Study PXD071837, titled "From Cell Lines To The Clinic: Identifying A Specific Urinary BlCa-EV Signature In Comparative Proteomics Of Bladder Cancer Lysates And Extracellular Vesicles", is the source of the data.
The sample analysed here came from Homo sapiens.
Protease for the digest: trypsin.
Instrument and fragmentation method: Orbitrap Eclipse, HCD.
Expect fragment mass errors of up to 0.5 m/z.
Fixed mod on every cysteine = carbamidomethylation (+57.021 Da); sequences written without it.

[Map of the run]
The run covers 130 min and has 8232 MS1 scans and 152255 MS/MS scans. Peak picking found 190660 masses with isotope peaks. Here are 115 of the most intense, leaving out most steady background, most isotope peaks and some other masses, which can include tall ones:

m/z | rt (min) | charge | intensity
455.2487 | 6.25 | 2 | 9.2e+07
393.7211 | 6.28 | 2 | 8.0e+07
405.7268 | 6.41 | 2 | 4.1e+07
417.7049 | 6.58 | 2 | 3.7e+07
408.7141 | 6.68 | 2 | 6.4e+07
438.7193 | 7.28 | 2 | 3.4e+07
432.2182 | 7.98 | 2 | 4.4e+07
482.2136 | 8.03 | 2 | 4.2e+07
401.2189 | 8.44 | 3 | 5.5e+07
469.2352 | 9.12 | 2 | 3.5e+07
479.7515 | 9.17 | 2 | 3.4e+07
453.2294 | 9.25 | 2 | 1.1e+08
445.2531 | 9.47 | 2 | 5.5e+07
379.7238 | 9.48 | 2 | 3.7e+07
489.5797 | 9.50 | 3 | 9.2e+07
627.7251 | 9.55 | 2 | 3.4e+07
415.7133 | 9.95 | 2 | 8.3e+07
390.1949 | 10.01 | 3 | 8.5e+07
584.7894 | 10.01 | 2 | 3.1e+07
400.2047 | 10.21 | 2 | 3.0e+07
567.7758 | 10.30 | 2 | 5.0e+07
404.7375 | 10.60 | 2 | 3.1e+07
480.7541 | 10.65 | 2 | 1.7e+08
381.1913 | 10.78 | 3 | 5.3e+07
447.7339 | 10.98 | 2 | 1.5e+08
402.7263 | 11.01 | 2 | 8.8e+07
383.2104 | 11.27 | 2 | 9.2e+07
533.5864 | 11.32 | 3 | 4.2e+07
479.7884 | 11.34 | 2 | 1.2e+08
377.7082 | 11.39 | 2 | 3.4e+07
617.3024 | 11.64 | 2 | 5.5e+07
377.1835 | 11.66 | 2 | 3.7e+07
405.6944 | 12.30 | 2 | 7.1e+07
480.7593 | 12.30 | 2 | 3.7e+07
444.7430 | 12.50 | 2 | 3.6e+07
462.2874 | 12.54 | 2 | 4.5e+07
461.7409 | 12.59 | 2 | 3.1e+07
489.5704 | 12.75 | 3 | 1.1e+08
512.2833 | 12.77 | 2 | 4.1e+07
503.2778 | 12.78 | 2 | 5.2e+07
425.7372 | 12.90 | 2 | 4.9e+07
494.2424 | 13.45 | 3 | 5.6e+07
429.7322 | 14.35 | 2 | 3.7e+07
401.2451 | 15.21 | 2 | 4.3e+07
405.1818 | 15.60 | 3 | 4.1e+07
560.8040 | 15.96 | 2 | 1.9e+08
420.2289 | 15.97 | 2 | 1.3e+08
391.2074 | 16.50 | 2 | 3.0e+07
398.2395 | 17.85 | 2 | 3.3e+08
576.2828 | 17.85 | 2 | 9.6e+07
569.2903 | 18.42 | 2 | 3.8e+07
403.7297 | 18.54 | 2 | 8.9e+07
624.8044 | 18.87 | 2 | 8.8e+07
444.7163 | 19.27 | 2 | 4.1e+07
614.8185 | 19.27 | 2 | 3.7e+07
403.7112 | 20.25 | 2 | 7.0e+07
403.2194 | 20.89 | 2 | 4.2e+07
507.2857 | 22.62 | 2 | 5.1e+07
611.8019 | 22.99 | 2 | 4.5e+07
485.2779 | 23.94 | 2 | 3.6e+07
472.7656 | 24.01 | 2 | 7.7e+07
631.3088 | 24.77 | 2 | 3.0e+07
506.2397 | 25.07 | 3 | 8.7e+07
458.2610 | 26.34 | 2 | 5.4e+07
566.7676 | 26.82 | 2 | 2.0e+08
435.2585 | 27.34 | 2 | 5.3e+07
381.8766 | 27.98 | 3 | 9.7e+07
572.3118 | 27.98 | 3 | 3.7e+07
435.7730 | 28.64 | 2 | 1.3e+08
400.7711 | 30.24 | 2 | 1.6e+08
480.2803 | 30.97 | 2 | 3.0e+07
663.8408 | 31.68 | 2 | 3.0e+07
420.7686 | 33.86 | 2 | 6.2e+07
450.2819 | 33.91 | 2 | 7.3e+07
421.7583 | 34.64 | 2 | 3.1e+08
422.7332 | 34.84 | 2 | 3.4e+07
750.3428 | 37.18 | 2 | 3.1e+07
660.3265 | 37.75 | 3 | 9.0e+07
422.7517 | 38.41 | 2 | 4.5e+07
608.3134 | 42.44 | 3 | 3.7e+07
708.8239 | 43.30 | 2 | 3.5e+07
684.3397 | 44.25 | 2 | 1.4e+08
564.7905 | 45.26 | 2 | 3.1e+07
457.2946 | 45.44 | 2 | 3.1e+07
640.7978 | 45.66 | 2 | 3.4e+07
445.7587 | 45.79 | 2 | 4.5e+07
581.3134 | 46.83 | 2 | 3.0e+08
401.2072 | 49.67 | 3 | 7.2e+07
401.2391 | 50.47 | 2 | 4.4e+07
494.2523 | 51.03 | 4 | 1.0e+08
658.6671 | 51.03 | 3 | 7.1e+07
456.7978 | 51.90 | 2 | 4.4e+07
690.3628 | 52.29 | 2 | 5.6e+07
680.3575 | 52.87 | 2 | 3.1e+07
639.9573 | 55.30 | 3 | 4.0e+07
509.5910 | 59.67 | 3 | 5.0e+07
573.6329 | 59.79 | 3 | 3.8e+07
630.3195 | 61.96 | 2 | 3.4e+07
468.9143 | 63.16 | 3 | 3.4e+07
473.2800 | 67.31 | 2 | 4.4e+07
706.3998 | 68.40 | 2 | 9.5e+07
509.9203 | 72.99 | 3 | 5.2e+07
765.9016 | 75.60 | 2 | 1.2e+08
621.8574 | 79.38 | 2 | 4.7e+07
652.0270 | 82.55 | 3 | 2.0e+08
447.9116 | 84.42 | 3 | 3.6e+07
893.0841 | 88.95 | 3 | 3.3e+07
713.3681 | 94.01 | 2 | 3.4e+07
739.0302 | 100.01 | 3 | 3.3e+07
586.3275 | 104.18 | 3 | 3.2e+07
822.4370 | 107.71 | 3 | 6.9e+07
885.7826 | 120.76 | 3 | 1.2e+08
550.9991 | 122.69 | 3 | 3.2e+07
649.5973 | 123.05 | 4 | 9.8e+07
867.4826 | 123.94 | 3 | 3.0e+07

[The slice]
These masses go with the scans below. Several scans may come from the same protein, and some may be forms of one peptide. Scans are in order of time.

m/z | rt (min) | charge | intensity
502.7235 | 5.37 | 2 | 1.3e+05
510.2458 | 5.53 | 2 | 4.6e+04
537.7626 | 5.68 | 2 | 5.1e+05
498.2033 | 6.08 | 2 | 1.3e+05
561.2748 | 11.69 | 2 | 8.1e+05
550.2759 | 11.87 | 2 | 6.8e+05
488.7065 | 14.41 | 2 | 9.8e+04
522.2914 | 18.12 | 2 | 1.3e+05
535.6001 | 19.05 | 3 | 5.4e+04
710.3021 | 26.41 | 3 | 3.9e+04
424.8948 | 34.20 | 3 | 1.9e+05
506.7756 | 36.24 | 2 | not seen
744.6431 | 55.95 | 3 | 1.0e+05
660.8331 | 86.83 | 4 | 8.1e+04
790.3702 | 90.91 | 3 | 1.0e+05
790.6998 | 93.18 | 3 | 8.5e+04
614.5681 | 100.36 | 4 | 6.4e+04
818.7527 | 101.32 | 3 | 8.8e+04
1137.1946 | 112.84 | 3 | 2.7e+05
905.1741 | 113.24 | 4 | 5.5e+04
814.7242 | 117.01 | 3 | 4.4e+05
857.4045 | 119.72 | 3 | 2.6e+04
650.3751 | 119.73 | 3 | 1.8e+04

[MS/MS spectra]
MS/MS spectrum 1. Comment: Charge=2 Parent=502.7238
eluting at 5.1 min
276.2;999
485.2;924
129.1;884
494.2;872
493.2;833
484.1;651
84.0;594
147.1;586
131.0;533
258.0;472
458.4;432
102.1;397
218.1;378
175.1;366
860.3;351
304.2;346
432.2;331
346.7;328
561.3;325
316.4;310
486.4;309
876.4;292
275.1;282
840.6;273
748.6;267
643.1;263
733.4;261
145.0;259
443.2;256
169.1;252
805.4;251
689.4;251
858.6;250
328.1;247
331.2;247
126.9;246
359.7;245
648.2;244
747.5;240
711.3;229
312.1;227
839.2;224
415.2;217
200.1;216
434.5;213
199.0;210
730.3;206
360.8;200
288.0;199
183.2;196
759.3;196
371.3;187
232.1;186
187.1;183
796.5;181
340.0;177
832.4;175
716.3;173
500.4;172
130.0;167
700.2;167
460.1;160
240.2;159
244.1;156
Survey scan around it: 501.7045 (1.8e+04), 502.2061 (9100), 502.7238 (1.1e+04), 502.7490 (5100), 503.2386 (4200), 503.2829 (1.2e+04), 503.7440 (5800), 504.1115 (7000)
Possible sequences: {"GSGNQEQER": "90%"}
Source protein: Androgen-induced gene 1 protein (AIG1, Q9NVV5)
Marked peaks: 175.1 y1 +R; 304.2 y2 +E; 432.2 y3 +Q; 561.3 y4 +E; 689.4 y5 +Q; 860.3 y7 +GN; 145.0 b2 +GS; 415.2 y3-NH3; 126.9 b2-H2O

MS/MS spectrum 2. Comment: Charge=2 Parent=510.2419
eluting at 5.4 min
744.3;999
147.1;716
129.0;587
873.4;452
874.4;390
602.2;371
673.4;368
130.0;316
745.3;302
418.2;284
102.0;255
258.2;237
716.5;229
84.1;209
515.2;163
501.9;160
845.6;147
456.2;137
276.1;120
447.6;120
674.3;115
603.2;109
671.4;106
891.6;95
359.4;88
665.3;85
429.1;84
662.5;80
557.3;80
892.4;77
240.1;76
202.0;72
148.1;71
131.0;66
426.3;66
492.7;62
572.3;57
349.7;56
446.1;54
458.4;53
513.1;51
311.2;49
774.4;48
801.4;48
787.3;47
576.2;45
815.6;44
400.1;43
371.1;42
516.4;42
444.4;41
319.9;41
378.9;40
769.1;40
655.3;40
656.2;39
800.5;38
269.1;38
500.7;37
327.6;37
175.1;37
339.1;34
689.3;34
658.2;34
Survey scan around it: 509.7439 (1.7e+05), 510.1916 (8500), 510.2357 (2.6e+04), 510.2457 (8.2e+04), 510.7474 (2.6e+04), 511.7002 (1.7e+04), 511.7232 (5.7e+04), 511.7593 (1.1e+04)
Possible sequences: {"SNREDAAEK": "99%"}
Source protein: E2F-associated phosphoprotein (EAPP, Q56P03)
Marked peaks: 147.1 y1 +K; 276.1 y2 +E; 418.2 y4 +AA; 662.5 y6 +ED; 202.0 b2 +SN; 602.2 b5 +RED; 673.4 b6 +A; 744.3 b7 +A; 873.4 b8 +E; 515.2 y5-H2O; 801.4 y7-NH3; 655.3 b6-H2O; 258.2 y2-H2O or y5-H2O²⁺; 516.4 y5-H2O+i; 603.2 b5+i; 674.3 b6+i; 745.3 b7+i

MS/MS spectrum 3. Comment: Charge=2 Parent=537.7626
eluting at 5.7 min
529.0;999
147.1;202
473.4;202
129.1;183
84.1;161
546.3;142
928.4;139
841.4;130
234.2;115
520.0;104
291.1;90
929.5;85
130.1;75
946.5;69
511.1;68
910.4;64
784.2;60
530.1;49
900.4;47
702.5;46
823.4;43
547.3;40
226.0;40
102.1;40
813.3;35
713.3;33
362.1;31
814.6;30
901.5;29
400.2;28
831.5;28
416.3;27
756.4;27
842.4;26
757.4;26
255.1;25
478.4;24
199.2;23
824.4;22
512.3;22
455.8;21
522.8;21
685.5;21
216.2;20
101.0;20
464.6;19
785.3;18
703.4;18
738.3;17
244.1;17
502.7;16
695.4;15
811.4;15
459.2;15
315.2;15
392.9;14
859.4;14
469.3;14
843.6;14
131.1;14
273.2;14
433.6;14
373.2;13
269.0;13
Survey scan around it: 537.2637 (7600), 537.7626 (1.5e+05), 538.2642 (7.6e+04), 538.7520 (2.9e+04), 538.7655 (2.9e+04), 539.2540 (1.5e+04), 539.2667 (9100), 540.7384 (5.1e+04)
Possible sequences: {"ENERPSAGSK": "99%"}
Source protein: Signal recognition particle subunit SRP68 (SRP68, Q9UHB9)
Marked peaks: 147.1 y1 +K; 234.2 y2 +S; 291.1 y3 +G; 362.1 y4 +A; 546.3 y6 +PS; 702.5 y7 +R; 831.5 y8 +E; 416.3 y8²⁺; 473.4 y9²⁺ +N; 713.3 b6; 784.2 b7 +A; 841.4 b8 +G; 928.4 b9 +S; 129.1 y1-H2O; 226.0 b2-H2O; 823.4 b8-H2O; 910.4 b9-H2O; 102.1 a1; 756.4 a7; 900.4 a9; 529.0 precursor-H2O²⁺; 547.3 y6+i; 703.4 y7+i; 785.3 b7+i; 842.4 b8+i; 929.5 b9+i

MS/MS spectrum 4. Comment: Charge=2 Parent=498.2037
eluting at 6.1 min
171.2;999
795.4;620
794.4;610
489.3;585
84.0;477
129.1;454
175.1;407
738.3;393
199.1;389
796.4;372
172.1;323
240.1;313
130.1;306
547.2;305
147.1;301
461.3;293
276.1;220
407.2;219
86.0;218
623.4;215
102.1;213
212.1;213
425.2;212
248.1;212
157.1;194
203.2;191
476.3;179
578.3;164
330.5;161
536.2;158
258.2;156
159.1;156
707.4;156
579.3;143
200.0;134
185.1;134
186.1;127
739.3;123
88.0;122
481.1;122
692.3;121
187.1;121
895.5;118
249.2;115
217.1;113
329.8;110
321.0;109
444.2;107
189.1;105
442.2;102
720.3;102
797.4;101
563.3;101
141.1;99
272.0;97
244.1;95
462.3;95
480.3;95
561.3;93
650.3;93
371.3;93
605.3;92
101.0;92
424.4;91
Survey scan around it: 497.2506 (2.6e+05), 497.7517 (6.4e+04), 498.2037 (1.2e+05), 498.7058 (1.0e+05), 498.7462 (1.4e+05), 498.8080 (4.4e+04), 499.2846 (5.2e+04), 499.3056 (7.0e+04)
Possible sequences: {"EQDSEMEK": "99%"}
Source protein: Nuclear autoantigenic sperm protein (NASP, P49321)
Marked peaks: 147.1 y1 +K; 276.1 y2 +E; 407.2 y3 +M; 536.2 y4 +E; 623.4 y5 +S; 738.3 y6 +D; 258.2 b2 +EQ; 129.1 y1-H2O; 605.3 y5-H2O; 240.1 b2-H2O; 442.2 b4-H2O; 102.1 a1; 720.3 b6 or y6-H2O; 489.3 precursor-H2O²⁺; 739.3 y6+i

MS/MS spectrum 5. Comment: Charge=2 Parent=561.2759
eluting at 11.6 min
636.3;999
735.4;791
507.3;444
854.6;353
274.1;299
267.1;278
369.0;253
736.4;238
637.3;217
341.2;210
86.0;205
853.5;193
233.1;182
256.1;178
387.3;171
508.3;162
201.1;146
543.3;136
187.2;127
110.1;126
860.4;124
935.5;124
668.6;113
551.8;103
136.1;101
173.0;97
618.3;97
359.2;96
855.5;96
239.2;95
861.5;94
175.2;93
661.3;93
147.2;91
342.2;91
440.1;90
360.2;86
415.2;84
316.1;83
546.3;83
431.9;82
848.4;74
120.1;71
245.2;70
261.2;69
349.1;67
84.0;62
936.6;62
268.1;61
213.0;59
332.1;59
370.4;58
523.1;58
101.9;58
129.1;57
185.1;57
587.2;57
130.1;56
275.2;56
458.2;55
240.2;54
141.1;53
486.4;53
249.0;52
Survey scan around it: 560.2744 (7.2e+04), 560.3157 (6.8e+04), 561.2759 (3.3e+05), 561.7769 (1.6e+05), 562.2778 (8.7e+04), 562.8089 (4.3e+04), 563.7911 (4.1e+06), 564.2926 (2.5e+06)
Possible sequences: {"ADSLVEGTSSR": "99%"}
Source protein: Cap-specific mRNA (nucleoside-2'-O-)-methyltransferase 1 (CMTR1, Q8N1G2)
Marked peaks: 175.2 y1 +R; 349.1 y3 +SS; 507.3 y5 +GT; 636.3 y6 +E; 735.4 y7 +V; 848.4 y8 +L; 935.5 y9 +S; 187.2 b2 +AD; 274.1 b3 +S; 387.3 b4 +L; 486.4 b5 +V; 860.4 b9; 332.1 y3-NH3; 618.3 y6-H2O; 256.1 b3-H2O; 359.2 a4; 458.2 a5; 86.0 imm(L/I); 508.3 y5+i; 637.3 y6+i; 736.4 y7+i; 936.6 y9+i

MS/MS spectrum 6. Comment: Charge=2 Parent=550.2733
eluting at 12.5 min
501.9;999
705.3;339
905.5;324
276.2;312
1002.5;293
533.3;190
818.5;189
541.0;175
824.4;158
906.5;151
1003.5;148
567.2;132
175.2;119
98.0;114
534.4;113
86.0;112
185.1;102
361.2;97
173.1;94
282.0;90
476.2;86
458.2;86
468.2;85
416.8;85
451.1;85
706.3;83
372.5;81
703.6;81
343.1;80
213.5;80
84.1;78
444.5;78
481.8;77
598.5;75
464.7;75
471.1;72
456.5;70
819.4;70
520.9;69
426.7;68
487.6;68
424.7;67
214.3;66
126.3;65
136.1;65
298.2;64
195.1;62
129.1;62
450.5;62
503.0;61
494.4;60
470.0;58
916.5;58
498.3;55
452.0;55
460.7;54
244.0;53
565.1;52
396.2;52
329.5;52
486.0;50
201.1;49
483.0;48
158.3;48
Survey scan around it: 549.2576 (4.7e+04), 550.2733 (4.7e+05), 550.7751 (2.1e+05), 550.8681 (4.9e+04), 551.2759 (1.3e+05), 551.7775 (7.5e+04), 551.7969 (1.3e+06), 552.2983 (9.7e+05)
Possible sequences: {"PPSLGDQETR": "99%"}
Source protein: Sperm-associated antigen 7 (SPAG7, O75391)
Marked peaks: 175.2 y1 +R; 276.2 y2 +T; 533.3 y4 +QE; 705.3 y6 +GD; 818.5 y7 +L; 905.5 y8 +S; 1002.5 y9 +P; 501.9 y9²⁺; 195.1 b2 +PP; 282.0 b3 +S; 567.2 b6 +LGD; 824.4 b8 +QE; 86.0 imm(L/I); 706.3 y6+i; 819.4 y7+i; 906.5 y8+i; 1003.5 y9+i

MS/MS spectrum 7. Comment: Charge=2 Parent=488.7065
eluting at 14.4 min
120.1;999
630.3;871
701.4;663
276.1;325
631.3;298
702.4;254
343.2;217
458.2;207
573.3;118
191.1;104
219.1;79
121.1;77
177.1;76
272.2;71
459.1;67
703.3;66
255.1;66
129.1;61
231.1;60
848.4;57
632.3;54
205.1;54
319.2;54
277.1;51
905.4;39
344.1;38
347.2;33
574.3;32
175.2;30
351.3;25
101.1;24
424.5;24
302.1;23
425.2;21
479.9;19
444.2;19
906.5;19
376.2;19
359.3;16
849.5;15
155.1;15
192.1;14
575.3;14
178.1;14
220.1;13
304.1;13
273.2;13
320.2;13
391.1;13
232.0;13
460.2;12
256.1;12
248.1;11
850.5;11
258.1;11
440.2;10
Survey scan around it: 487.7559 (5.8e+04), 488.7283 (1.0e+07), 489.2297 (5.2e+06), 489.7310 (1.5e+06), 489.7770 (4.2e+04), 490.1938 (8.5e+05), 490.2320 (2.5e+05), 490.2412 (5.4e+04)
Possible sequences: {"AGCGHFGDR": "95%"}
Source protein: Protein TANC1 (TANC1, Q9C0D5)
Marked peaks: 175.2 y1 +R; 347.2 y3 +GD; 631.3 y5 +HF; 848.4 y7 +CG; 905.4 y8 +G; 129.1 b2 +AG; 630.3 b6; 272.2 y2-H2O; 101.1 a2; 120.1 imm(F); 632.3 y5+i; 849.5 y7+i; 906.5 y8+i

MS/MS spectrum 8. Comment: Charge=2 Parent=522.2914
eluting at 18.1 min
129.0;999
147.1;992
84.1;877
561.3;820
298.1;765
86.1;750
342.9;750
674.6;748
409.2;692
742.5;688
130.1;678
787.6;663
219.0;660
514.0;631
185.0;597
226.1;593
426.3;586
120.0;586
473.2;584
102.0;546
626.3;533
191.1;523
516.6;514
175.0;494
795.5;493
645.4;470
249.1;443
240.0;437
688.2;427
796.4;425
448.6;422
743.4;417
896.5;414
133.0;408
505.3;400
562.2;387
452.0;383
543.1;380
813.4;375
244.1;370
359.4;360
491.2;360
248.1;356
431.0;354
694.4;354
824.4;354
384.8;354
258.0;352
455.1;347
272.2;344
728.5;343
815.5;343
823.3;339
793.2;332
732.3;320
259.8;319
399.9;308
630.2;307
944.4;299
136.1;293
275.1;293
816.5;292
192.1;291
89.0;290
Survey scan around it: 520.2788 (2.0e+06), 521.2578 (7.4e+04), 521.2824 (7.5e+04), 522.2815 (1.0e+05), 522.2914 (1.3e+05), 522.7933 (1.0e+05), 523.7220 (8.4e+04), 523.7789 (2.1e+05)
Possible sequences: {"KLTASPSDPK": "90%"}
Source protein: Putative Polycomb group protein ASXL2 (ASXL2, Q76L83)
Marked peaks: 147.1 y1 +K; 244.1 y2 +P; 543.1 y5 +PSD; 272.2 y5²⁺; 630.2 y6 +S; 86.1 imm(L/I)

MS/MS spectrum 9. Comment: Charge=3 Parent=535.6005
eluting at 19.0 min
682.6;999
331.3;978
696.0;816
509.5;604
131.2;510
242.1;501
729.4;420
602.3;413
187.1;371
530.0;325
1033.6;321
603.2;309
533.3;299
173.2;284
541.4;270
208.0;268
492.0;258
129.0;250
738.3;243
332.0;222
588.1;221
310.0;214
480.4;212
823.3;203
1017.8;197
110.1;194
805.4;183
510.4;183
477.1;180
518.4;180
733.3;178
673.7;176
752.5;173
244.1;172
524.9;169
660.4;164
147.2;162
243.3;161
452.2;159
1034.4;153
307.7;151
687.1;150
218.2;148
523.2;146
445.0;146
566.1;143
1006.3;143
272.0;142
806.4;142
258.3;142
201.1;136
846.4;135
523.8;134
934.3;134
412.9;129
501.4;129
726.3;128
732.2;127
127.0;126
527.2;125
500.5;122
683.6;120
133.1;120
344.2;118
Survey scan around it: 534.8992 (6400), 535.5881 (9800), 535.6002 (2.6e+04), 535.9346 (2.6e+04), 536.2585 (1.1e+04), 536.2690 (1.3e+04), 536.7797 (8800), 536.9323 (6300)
Possible sequences: {"LQCGENGPAHPLPSK": "99%"}
Source protein: Protein TANC1 (TANC1, Q9C0D5)
Marked peaks: 147.2 y1 +K; 331.3 y3 +PS; 541.4 y5 +PL; 846.4 y8 +PAH; 452.2 y9²⁺ +G; 1017.8 y10 +N; 509.5 y10²⁺; 602.3 y12²⁺ +GE; 682.6 y13²⁺ +C; 242.1 b2 +LQ; 660.4 y6-H2O; 530.0 precursor-H2O³⁺; 110.1 imm(H)

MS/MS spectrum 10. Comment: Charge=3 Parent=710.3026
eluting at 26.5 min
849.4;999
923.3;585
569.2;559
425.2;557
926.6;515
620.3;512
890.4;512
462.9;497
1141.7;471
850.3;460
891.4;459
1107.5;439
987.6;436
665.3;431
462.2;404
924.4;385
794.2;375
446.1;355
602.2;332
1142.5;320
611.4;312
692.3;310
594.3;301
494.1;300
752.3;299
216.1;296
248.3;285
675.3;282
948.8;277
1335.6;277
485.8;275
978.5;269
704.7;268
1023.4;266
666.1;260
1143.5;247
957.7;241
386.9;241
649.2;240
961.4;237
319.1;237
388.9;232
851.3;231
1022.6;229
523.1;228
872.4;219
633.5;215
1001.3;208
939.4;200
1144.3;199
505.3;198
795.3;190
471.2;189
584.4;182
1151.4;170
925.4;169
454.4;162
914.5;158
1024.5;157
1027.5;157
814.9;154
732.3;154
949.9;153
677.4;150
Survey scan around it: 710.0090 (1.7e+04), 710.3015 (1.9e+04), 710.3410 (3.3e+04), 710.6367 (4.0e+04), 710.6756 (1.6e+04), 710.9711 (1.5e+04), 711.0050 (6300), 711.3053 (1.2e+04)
Possible sequences: {"EGHMNPQEVEEPSACADTK": "99%"}
Source protein: Dystonin (DST, Q03001)
Marked peaks: 594.3 y5; 665.3 y6 +A; 752.3 y7 +S; 849.4 y8 +P; 425.2 y8²⁺; 978.5 y9 +E; 1107.5 y10 +E; 1335.6 y12 +EV; 732.3 y13²⁺ +Q; 569.2 b5; 794.2 b7 +PQ; 923.3 b8 +E; 462.2 b8²⁺; 1151.4 b10 +VE; 961.4 y9-NH3; 649.2 b6-NH3; 795.3 b7+i; 850.3 y8+i; 924.4 b8+i

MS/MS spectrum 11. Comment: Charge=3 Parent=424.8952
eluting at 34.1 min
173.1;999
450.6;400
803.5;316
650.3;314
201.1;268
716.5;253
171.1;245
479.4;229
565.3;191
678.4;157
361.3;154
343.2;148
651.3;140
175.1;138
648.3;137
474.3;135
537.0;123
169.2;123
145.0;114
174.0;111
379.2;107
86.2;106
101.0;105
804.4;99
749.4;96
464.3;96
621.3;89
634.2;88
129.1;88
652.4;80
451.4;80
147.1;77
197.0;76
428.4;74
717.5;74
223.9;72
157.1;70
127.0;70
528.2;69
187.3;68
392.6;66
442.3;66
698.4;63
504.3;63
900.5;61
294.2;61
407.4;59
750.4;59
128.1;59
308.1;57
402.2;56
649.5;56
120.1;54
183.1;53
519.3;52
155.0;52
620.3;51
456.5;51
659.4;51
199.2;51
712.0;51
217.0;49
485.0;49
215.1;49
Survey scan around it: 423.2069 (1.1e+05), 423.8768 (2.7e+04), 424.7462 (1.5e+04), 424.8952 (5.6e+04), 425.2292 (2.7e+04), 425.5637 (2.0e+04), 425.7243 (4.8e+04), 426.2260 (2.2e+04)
Possible sequences: {"TVDGPSRKAWR": "85%", "LSNVFDHVVSR": "10%"}
Marked peaks, assuming the first: 175.1 y1 +R; 361.3 y2 +W; 716.5 y5 +RKA; 803.5 y6 +S; 402.2 y6²⁺; 900.5 y7 +P; 450.6 y7²⁺; 479.4 y8²⁺ +G; 537.0 y9²⁺ +D; 201.1 b2 +TV; 157.1 y1-H2O; 343.2 y2-H2O; 183.1 b2-H2O; 173.1 a2; 717.5 y5+i; 804.4 y6+i

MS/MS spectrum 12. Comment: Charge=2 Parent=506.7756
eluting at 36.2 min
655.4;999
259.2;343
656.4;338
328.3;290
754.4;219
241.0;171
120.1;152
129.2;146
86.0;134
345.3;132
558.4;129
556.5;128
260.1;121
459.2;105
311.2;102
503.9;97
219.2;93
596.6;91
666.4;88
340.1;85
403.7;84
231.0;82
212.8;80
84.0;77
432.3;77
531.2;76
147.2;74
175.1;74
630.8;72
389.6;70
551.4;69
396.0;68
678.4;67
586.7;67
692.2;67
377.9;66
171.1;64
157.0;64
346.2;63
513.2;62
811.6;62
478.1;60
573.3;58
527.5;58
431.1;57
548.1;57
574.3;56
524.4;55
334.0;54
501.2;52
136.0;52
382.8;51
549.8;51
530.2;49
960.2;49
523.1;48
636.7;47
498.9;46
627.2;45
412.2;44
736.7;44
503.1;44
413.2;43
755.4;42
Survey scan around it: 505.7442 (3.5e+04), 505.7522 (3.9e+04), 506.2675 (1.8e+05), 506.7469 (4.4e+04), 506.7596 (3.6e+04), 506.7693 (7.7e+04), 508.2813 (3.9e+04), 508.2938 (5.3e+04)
Possible sequences: {"EEVPVNIGR": "99%"}
Source protein: Kelch-like protein 4 (KLHL4, Q9C0H6)
Marked peaks: 175.1 y1 +R; 345.3 y3 +IG; 459.2 y4 +N; 558.4 y5 +V; 655.4 y6 +P; 754.4 y7 +V; 377.9 y7²⁺; 259.2 b2 +EE; 157.0 y1-H2O; 241.0 b2-H2O; 340.1 b3-H2O; 231.0 a2; 328.3 y6²⁺ or y3-NH3; 86.0 imm(L/I); 656.4 y6+i; 755.4 y7+i

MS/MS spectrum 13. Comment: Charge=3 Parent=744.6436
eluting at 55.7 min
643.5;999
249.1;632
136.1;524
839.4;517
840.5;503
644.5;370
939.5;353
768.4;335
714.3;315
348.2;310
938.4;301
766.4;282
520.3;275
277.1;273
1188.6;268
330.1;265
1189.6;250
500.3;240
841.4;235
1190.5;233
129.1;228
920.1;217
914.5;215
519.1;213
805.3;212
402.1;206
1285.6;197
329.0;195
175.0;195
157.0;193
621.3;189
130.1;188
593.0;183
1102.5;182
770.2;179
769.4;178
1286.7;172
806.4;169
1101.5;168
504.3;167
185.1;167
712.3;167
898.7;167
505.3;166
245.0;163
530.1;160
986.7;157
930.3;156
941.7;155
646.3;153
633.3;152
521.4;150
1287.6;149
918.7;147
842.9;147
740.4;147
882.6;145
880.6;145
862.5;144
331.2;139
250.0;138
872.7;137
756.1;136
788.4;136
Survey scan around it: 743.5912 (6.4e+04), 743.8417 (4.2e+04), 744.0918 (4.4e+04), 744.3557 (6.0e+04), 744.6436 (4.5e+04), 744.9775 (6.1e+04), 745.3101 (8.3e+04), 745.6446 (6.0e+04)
Possible sequences: none found

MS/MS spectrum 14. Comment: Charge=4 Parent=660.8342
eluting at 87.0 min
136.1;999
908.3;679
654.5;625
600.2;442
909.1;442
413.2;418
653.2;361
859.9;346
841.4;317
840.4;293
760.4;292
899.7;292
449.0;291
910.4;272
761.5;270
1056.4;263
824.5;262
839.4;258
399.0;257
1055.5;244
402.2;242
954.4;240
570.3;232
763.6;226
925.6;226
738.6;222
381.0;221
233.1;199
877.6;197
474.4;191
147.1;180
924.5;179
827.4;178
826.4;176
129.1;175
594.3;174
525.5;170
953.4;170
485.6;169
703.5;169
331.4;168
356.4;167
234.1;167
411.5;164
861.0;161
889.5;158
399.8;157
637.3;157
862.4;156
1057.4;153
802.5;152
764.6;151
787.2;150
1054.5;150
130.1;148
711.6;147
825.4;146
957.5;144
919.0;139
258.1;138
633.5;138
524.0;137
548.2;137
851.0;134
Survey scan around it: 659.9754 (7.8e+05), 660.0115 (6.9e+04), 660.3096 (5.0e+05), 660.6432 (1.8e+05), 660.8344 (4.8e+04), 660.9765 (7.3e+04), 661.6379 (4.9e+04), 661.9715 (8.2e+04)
Possible sequences: {"GTVKEDAPVGSLVMTVSAHDEDARR": "40%", "SLIPSWRQPTAGDSPPSPQSSSTQK selected as M+1": "10%", "other": "50%"}
Source protein: Protocadherin Fat 1 (FAT1, Q14517), if the peptide is right
Marked peaks, assuming the first: 402.2 y3 +ARR; 1056.4 y9; 258.1 b3 +GTV; 954.4 b10; 1057.4 y9+i

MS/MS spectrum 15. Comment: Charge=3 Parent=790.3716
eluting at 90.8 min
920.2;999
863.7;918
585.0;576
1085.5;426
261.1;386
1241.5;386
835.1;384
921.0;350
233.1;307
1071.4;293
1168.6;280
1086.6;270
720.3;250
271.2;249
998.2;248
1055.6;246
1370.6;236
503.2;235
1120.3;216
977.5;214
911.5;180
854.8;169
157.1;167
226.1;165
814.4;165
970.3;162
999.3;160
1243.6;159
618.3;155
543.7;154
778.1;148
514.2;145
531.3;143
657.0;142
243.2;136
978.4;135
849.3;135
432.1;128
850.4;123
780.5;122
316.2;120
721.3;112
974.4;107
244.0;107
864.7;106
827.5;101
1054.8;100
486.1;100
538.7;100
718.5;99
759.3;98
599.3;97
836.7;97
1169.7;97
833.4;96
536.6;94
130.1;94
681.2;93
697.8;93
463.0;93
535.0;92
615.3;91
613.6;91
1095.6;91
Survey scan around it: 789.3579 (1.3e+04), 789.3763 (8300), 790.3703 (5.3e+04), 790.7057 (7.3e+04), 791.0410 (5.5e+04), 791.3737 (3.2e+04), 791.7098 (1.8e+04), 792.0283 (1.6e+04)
Possible sequences: {"MENGVLGNALEGVHVEEEEGEK": "99%"}
Source protein: Nuclear autoantigenic sperm protein (NASP, P49321)
Marked peaks: 720.3 y6; 849.3 y7 +E; 1085.5 y9 +HV; 1241.5 y11 +GV; 1370.6 y12 +E; 778.1 y14²⁺ +AL; 835.1 y15²⁺ +N; 863.7 y16²⁺ +G; 920.2 y17²⁺ +L; 998.2 y19²⁺ +GV; 261.1 b2 +ME; 432.1 b4 +NG; 531.3 b5 +V; 130.1 y1-NH3; 243.2 b2-H2O; 514.2 b5-NH3; 1168.6 b12-NH3; 233.1 a2; 503.2 a5; 721.3 y6+i; 1086.6 y9+i; 1169.7 b12-NH3+i

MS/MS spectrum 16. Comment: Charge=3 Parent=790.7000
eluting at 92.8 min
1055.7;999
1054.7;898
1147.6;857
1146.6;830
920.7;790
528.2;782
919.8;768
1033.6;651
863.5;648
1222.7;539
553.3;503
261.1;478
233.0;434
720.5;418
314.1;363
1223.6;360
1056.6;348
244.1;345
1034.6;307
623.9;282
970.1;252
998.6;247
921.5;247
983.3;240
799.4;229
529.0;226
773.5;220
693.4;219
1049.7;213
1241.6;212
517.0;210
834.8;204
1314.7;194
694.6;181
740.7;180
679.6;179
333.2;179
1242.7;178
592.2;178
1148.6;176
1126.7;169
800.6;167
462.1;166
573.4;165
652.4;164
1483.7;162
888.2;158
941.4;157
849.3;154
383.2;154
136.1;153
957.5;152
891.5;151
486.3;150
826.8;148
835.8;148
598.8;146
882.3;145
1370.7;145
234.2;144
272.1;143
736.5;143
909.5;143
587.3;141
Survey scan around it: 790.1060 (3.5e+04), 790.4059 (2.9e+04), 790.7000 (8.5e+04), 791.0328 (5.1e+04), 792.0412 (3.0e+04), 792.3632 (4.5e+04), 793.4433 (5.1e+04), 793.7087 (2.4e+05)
Against scan 15, this peptide measures about 0.99 Da heavier. Recurring here: that scan's b2, y6, y7, y11, y12, y15²⁺, y16²⁺ and y17²⁺.
Possible sequences: {"MEN[Deamidated]GVLGNALEGVHVEEEEGEK": "95%"}
Source protein: Nuclear autoantigenic sperm protein (NASP, P49321)
Marked peaks: 333.2 y3 +GEK; 462.1 y4 +E; 720.5 y6 +EE; 849.3 y7 +E; 1241.6 y11; 1370.7 y12 +E; 1483.7 y13 +L; 834.8 y15²⁺ +NA; 863.5 y16²⁺ +G; 919.8 y17²⁺ +L; 1055.7 y20²⁺ +N[Deamidated]GV; 261.1 b2 +ME; 799.4 b8-NH3; 233.0 a2; 1242.7 y11+i

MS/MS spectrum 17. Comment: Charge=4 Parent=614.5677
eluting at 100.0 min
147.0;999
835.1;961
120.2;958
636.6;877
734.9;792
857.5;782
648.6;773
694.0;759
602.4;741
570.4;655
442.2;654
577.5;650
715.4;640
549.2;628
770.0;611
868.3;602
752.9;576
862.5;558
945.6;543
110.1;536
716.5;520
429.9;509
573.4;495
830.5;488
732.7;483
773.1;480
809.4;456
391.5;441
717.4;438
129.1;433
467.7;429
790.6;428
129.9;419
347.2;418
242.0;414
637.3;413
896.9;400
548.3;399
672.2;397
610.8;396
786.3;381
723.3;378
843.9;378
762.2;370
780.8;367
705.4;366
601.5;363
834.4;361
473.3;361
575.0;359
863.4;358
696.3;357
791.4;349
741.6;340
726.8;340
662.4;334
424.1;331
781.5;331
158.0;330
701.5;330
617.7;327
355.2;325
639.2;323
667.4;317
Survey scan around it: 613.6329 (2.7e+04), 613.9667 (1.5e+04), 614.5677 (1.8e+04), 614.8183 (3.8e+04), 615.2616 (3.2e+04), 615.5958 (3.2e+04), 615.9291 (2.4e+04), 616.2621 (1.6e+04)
Possible sequences: {"ATRLPPPGPLCSSFSTPSTPQEK": "25%", "EGWGGGGTRSVTFSRGFGDLAVLK selected as M+1": "15%", "other": "60%"}
Marked peaks, assuming the first: 147.0 y1 +K; 602.4 y5; 786.3 y7 +PS; 648.6 y12²⁺; 442.2 b4; 741.6 b14²⁺; 120.2 imm(F)

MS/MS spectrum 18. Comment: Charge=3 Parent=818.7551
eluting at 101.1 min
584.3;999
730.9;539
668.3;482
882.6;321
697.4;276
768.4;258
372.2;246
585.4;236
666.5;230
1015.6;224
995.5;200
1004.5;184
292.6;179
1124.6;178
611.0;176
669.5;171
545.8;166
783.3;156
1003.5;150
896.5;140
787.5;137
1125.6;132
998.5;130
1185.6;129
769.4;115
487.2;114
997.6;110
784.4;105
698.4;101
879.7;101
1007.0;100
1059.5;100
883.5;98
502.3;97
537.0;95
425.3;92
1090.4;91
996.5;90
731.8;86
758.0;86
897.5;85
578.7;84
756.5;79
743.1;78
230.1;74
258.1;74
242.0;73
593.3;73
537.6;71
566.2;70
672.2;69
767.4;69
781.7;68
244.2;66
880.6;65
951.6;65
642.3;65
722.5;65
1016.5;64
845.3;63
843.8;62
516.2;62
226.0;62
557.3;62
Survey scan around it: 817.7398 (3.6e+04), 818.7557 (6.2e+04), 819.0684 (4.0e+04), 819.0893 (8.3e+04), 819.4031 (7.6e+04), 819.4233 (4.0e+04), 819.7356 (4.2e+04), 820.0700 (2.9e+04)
Possible sequences: {"FPEGLITGSLPASCQQALPPGSAR": "90%"}
Source protein: Centrosomal protein of 41 kDa (CEP41, Q9BYV8)
Marked peaks: 487.2 y5; 244.2 y5²⁺; 584.3 y6 +P; 697.4 y7 +L; 768.4 y8 +A; 896.5 y9 +Q; 1015.6 b10; 879.7 b17²⁺; 372.2 y4-H2O; 566.2 y6-H2O; 997.6 b10-H2O; 585.4 y6+i; 698.4 y7+i; 769.4 y8+i; 897.5 y9+i; 1016.5 b10+i

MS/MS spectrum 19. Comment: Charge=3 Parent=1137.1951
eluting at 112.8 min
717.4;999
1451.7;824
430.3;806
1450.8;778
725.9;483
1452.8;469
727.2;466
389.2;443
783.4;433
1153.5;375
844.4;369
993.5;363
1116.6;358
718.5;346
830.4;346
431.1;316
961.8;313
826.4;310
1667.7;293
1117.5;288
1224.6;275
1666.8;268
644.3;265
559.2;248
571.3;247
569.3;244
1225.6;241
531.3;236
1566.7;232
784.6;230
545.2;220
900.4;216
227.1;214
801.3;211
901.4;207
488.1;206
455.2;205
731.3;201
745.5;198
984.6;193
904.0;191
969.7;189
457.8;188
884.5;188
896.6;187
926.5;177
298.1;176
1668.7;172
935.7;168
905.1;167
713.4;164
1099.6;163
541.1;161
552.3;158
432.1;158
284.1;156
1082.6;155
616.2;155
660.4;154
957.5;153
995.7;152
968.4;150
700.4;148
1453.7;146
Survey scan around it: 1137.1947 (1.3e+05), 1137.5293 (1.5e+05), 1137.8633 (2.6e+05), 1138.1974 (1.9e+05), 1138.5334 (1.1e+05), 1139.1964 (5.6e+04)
Possible sequences: {"ICDVGVSLPLDENMTVTDPEACYIGTEPWK": "99%"}
Source protein: Lymphokine-activated killer T-cell-originated protein kinase (PBK, Q96KB5)
Marked peaks: 430.3 y3 +PWK; 559.2 y4 +E; 660.4 y5 +T; 717.4 y6 +G; 830.4 y7 +I; 993.5 y8 +Y; 1153.5 y9 +C; 1224.6 y10 +A; 1450.8 y12 +PE; 725.9 y12²⁺; 783.4 y13²⁺ +D; 1666.8 y14 +T; 389.2 b3 +ICD; 488.1 b4 +V; 545.2 b5 +G; 644.3 b6 +V; 731.3 b7 +S; 844.4 b8 +L; 700.4 y6-NH3; 713.4 b7-H2O; 826.4 b8-H2O; 431.1 y3+i; 718.5 y6+i; 1225.6 y10+i; 1451.7 y12+i; 1667.7 y14+i

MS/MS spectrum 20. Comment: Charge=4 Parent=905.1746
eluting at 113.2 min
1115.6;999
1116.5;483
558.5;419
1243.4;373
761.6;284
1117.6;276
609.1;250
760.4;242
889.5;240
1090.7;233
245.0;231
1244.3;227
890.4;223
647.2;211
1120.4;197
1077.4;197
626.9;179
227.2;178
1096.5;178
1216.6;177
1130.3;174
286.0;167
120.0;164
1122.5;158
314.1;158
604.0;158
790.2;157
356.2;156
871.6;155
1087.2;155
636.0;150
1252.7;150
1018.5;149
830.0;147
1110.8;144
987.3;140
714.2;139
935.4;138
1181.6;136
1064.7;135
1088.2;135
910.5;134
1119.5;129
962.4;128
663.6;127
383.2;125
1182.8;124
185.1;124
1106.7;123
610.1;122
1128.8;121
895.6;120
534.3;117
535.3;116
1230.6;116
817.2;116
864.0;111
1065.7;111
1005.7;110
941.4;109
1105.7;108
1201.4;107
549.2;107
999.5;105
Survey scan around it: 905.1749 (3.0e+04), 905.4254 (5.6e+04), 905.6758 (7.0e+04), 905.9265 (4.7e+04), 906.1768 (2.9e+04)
Possible sequences: {"EDSPSESTGN[Deamidated]GPPHLAHPNLDTFTPEELLQQMK": "85%", "EDSPSESTGNGPPHLAHPN[Deamidated]LDTFTPEELLQQMK": "10%"}
Source protein: Optineurin (OPTN, Q96CV9)
Marked peaks, assuming the first: 534.3 y4; 760.4 y6 +LL; 889.5 y7 +E; 1018.5 y8 +E; 1115.6 y9 +P; 558.5 y9²⁺; 1216.6 y10 +T; 1181.6 y20²⁺; 1230.6 y21²⁺ +P; 1096.5 y30³⁺; 245.0 b2 +ED; 1077.4 b21²⁺; 314.1 b3-H2O; 987.3 b10-H2O; 910.5 b26³⁺ or y24³⁺; 1243.4 b24-H2O²⁺ or b24-NH3²⁺; 120.0 imm(F); 1116.5 y9+i

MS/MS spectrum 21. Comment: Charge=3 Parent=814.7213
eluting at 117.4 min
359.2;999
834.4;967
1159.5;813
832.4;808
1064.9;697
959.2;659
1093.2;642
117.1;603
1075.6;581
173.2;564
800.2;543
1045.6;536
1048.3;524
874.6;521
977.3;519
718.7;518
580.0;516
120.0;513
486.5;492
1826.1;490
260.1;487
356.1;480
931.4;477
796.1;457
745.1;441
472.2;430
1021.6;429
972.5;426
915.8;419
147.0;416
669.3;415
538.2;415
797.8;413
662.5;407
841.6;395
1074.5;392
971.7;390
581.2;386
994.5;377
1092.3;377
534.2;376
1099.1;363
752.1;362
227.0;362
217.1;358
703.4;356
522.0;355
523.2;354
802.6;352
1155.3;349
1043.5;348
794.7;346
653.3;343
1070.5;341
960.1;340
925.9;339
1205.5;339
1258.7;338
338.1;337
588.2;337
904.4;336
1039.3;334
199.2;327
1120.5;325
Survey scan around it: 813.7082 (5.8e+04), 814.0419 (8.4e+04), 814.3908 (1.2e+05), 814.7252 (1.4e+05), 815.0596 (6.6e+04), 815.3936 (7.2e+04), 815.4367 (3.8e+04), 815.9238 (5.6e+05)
Possible sequences: {"KLQM[Oxidation]ENNGWVSVTNKDTMDSK selected as M+1": "40%", "other": "60%"}
Source protein: Alpha-catulin (CTNNAL1, Q9UBT7), if the peptide is right
Marked peaks: 147.0 y1 +K; 1039.3 y9; 841.6 y15²⁺; 931.4 b8

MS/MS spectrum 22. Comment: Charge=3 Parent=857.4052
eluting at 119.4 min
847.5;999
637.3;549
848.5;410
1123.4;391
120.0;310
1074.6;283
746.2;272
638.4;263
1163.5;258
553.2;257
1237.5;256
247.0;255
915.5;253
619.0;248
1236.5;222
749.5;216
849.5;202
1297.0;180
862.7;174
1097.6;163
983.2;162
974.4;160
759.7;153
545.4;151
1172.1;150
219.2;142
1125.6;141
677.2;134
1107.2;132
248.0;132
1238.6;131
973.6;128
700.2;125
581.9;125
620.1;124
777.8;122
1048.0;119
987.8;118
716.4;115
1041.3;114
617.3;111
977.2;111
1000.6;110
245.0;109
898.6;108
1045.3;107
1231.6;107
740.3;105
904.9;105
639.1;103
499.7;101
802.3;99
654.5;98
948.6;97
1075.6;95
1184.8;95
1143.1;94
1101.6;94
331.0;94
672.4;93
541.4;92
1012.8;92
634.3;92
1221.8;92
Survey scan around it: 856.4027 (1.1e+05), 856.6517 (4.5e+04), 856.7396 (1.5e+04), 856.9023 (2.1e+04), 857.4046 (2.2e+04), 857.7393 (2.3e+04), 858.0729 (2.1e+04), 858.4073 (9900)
Possible sequences: {"DMMPTRFEDLMENLPLPEYTK": "90%"}
Source protein: Lysine-specific demethylase 3B (KDM3B, Q7LBC6)
Marked peaks: 637.3 y5; 847.5 y7 +PL; 1074.6 y9 +NL; 247.0 b2 +DM; 1123.4 b9; 1236.5 b10 +L; 619.0 b10²⁺; 219.2 a2; 120.0 imm(F); 638.4 y5+i; 848.5 y7+i; 1075.6 y9+i

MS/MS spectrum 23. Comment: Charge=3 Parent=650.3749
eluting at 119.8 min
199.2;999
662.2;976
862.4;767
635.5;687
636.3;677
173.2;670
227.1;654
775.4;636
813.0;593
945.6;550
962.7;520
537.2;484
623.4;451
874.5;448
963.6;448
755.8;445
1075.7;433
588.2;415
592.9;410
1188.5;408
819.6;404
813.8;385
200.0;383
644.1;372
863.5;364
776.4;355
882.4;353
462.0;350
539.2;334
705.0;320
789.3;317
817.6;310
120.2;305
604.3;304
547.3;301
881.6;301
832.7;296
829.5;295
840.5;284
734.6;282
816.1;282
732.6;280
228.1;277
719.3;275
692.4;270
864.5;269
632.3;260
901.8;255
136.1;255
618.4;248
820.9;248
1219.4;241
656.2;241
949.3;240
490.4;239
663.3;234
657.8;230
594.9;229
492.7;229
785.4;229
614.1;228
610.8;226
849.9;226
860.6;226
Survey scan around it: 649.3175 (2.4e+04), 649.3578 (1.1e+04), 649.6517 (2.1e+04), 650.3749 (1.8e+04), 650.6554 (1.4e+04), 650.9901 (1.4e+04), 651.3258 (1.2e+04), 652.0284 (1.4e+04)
Possible sequences: {"ISAIHILDVLVLN[Deamidated]GTDVR": "90%"}
Source protein: Cap-specific mRNA (nucleoside-2'-O-)-methyltransferase 1 (CMTR1, Q8N1G2)
Marked peaks: 490.4 y4; 547.3 y5 +G; 662.2 y6 +N[Deamidated]; 775.4 y7 +L; 874.5 y8 +V; 657.8 y12²⁺; 635.5 b6; 962.7 b9 +LDV; 1075.7 b10 +L; 588.2 b11²⁺ +V; 618.4 b6-NH3; 829.5 b16-H2O²⁺; 173.2 a2; 663.3 y6+i; 776.4 y7+i

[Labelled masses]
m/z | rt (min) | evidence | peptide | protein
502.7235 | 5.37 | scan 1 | GSGNQEQER | AIG1
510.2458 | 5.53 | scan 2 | SNREDAAEK | EAPP
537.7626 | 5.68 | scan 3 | ENERPSAGSK | SRP68
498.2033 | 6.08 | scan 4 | EQDSEMEK | NASP
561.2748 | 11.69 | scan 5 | ADSLVEGTSSR | CMTR1
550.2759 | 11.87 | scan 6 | PPSLGDQETR | SPAG7
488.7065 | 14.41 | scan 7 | AGCGHFGDR | TANC1
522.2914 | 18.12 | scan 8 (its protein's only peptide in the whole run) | KLTASPSDPK | ASXL2 (rests on one peptide)
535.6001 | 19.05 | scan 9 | LQCGENGPAHPLPSK | TANC1
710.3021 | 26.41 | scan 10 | EGHMNPQEVEEPSACADTK | DST
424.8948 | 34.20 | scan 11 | TVDGPSRKAWR | -
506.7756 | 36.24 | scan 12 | EEVPVNIGR | KLHL4
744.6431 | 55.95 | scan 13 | unknown | -
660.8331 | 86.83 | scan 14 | GTVKEDAPVGSLVMTVSAHDEDARR (only a guess) | FAT1, if the peptide is right
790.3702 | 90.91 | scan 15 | MENGVLGNALEGVHVEEEEGEK | NASP
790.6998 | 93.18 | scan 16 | MEN[Deamidated]GVLGNALEGVHVEEEEGEK | NASP
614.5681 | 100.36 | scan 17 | ATRLPPPGPLCSSFSTPSTPQEK (only a guess) | -
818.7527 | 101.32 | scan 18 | FPEGLITGSLPASCQQALPPGSAR | CEP41
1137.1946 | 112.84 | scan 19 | ICDVGVSLPLDENMTVTDPEACYIGTEPWK | PBK
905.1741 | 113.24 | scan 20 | EDSPSESTGN[Deamidated]GPPHLAHPNLDTFTPEELLQQMK (site uncertain) | OPTN
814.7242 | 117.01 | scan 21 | KLQM[Oxidation]ENNGWVSVTNKDTMDSK selected as M+1 (only a guess) | CTNNAL1, if the peptide is right
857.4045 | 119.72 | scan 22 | DMMPTRFEDLMENLPLPEYTK | KDM3B
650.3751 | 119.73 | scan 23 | ISAIHILDVLVLN[Deamidated]GTDVR | CMTR1

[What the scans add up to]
- Scans 4, 15 and 16: 2 peptides of Nuclear autoantigenic sperm protein (NASP, P49321). These scans cover residues 101-122 and 173-180 of its 788 residues.
- Scans 5 and 23: 2 peptides of Cap-specific mRNA (nucleoside-2'-O-)-methyltransferase 1 (CMTR1, Q8N1G2). These scans cover residues 73-83 and 655-672 of its 835 residues.
- Scans 7 and 9: 2 peptides of Protein TANC1 (TANC1, Q9C0D5). These scans cover residues 1592-1600 and 1609-1623 of its 1861 residues.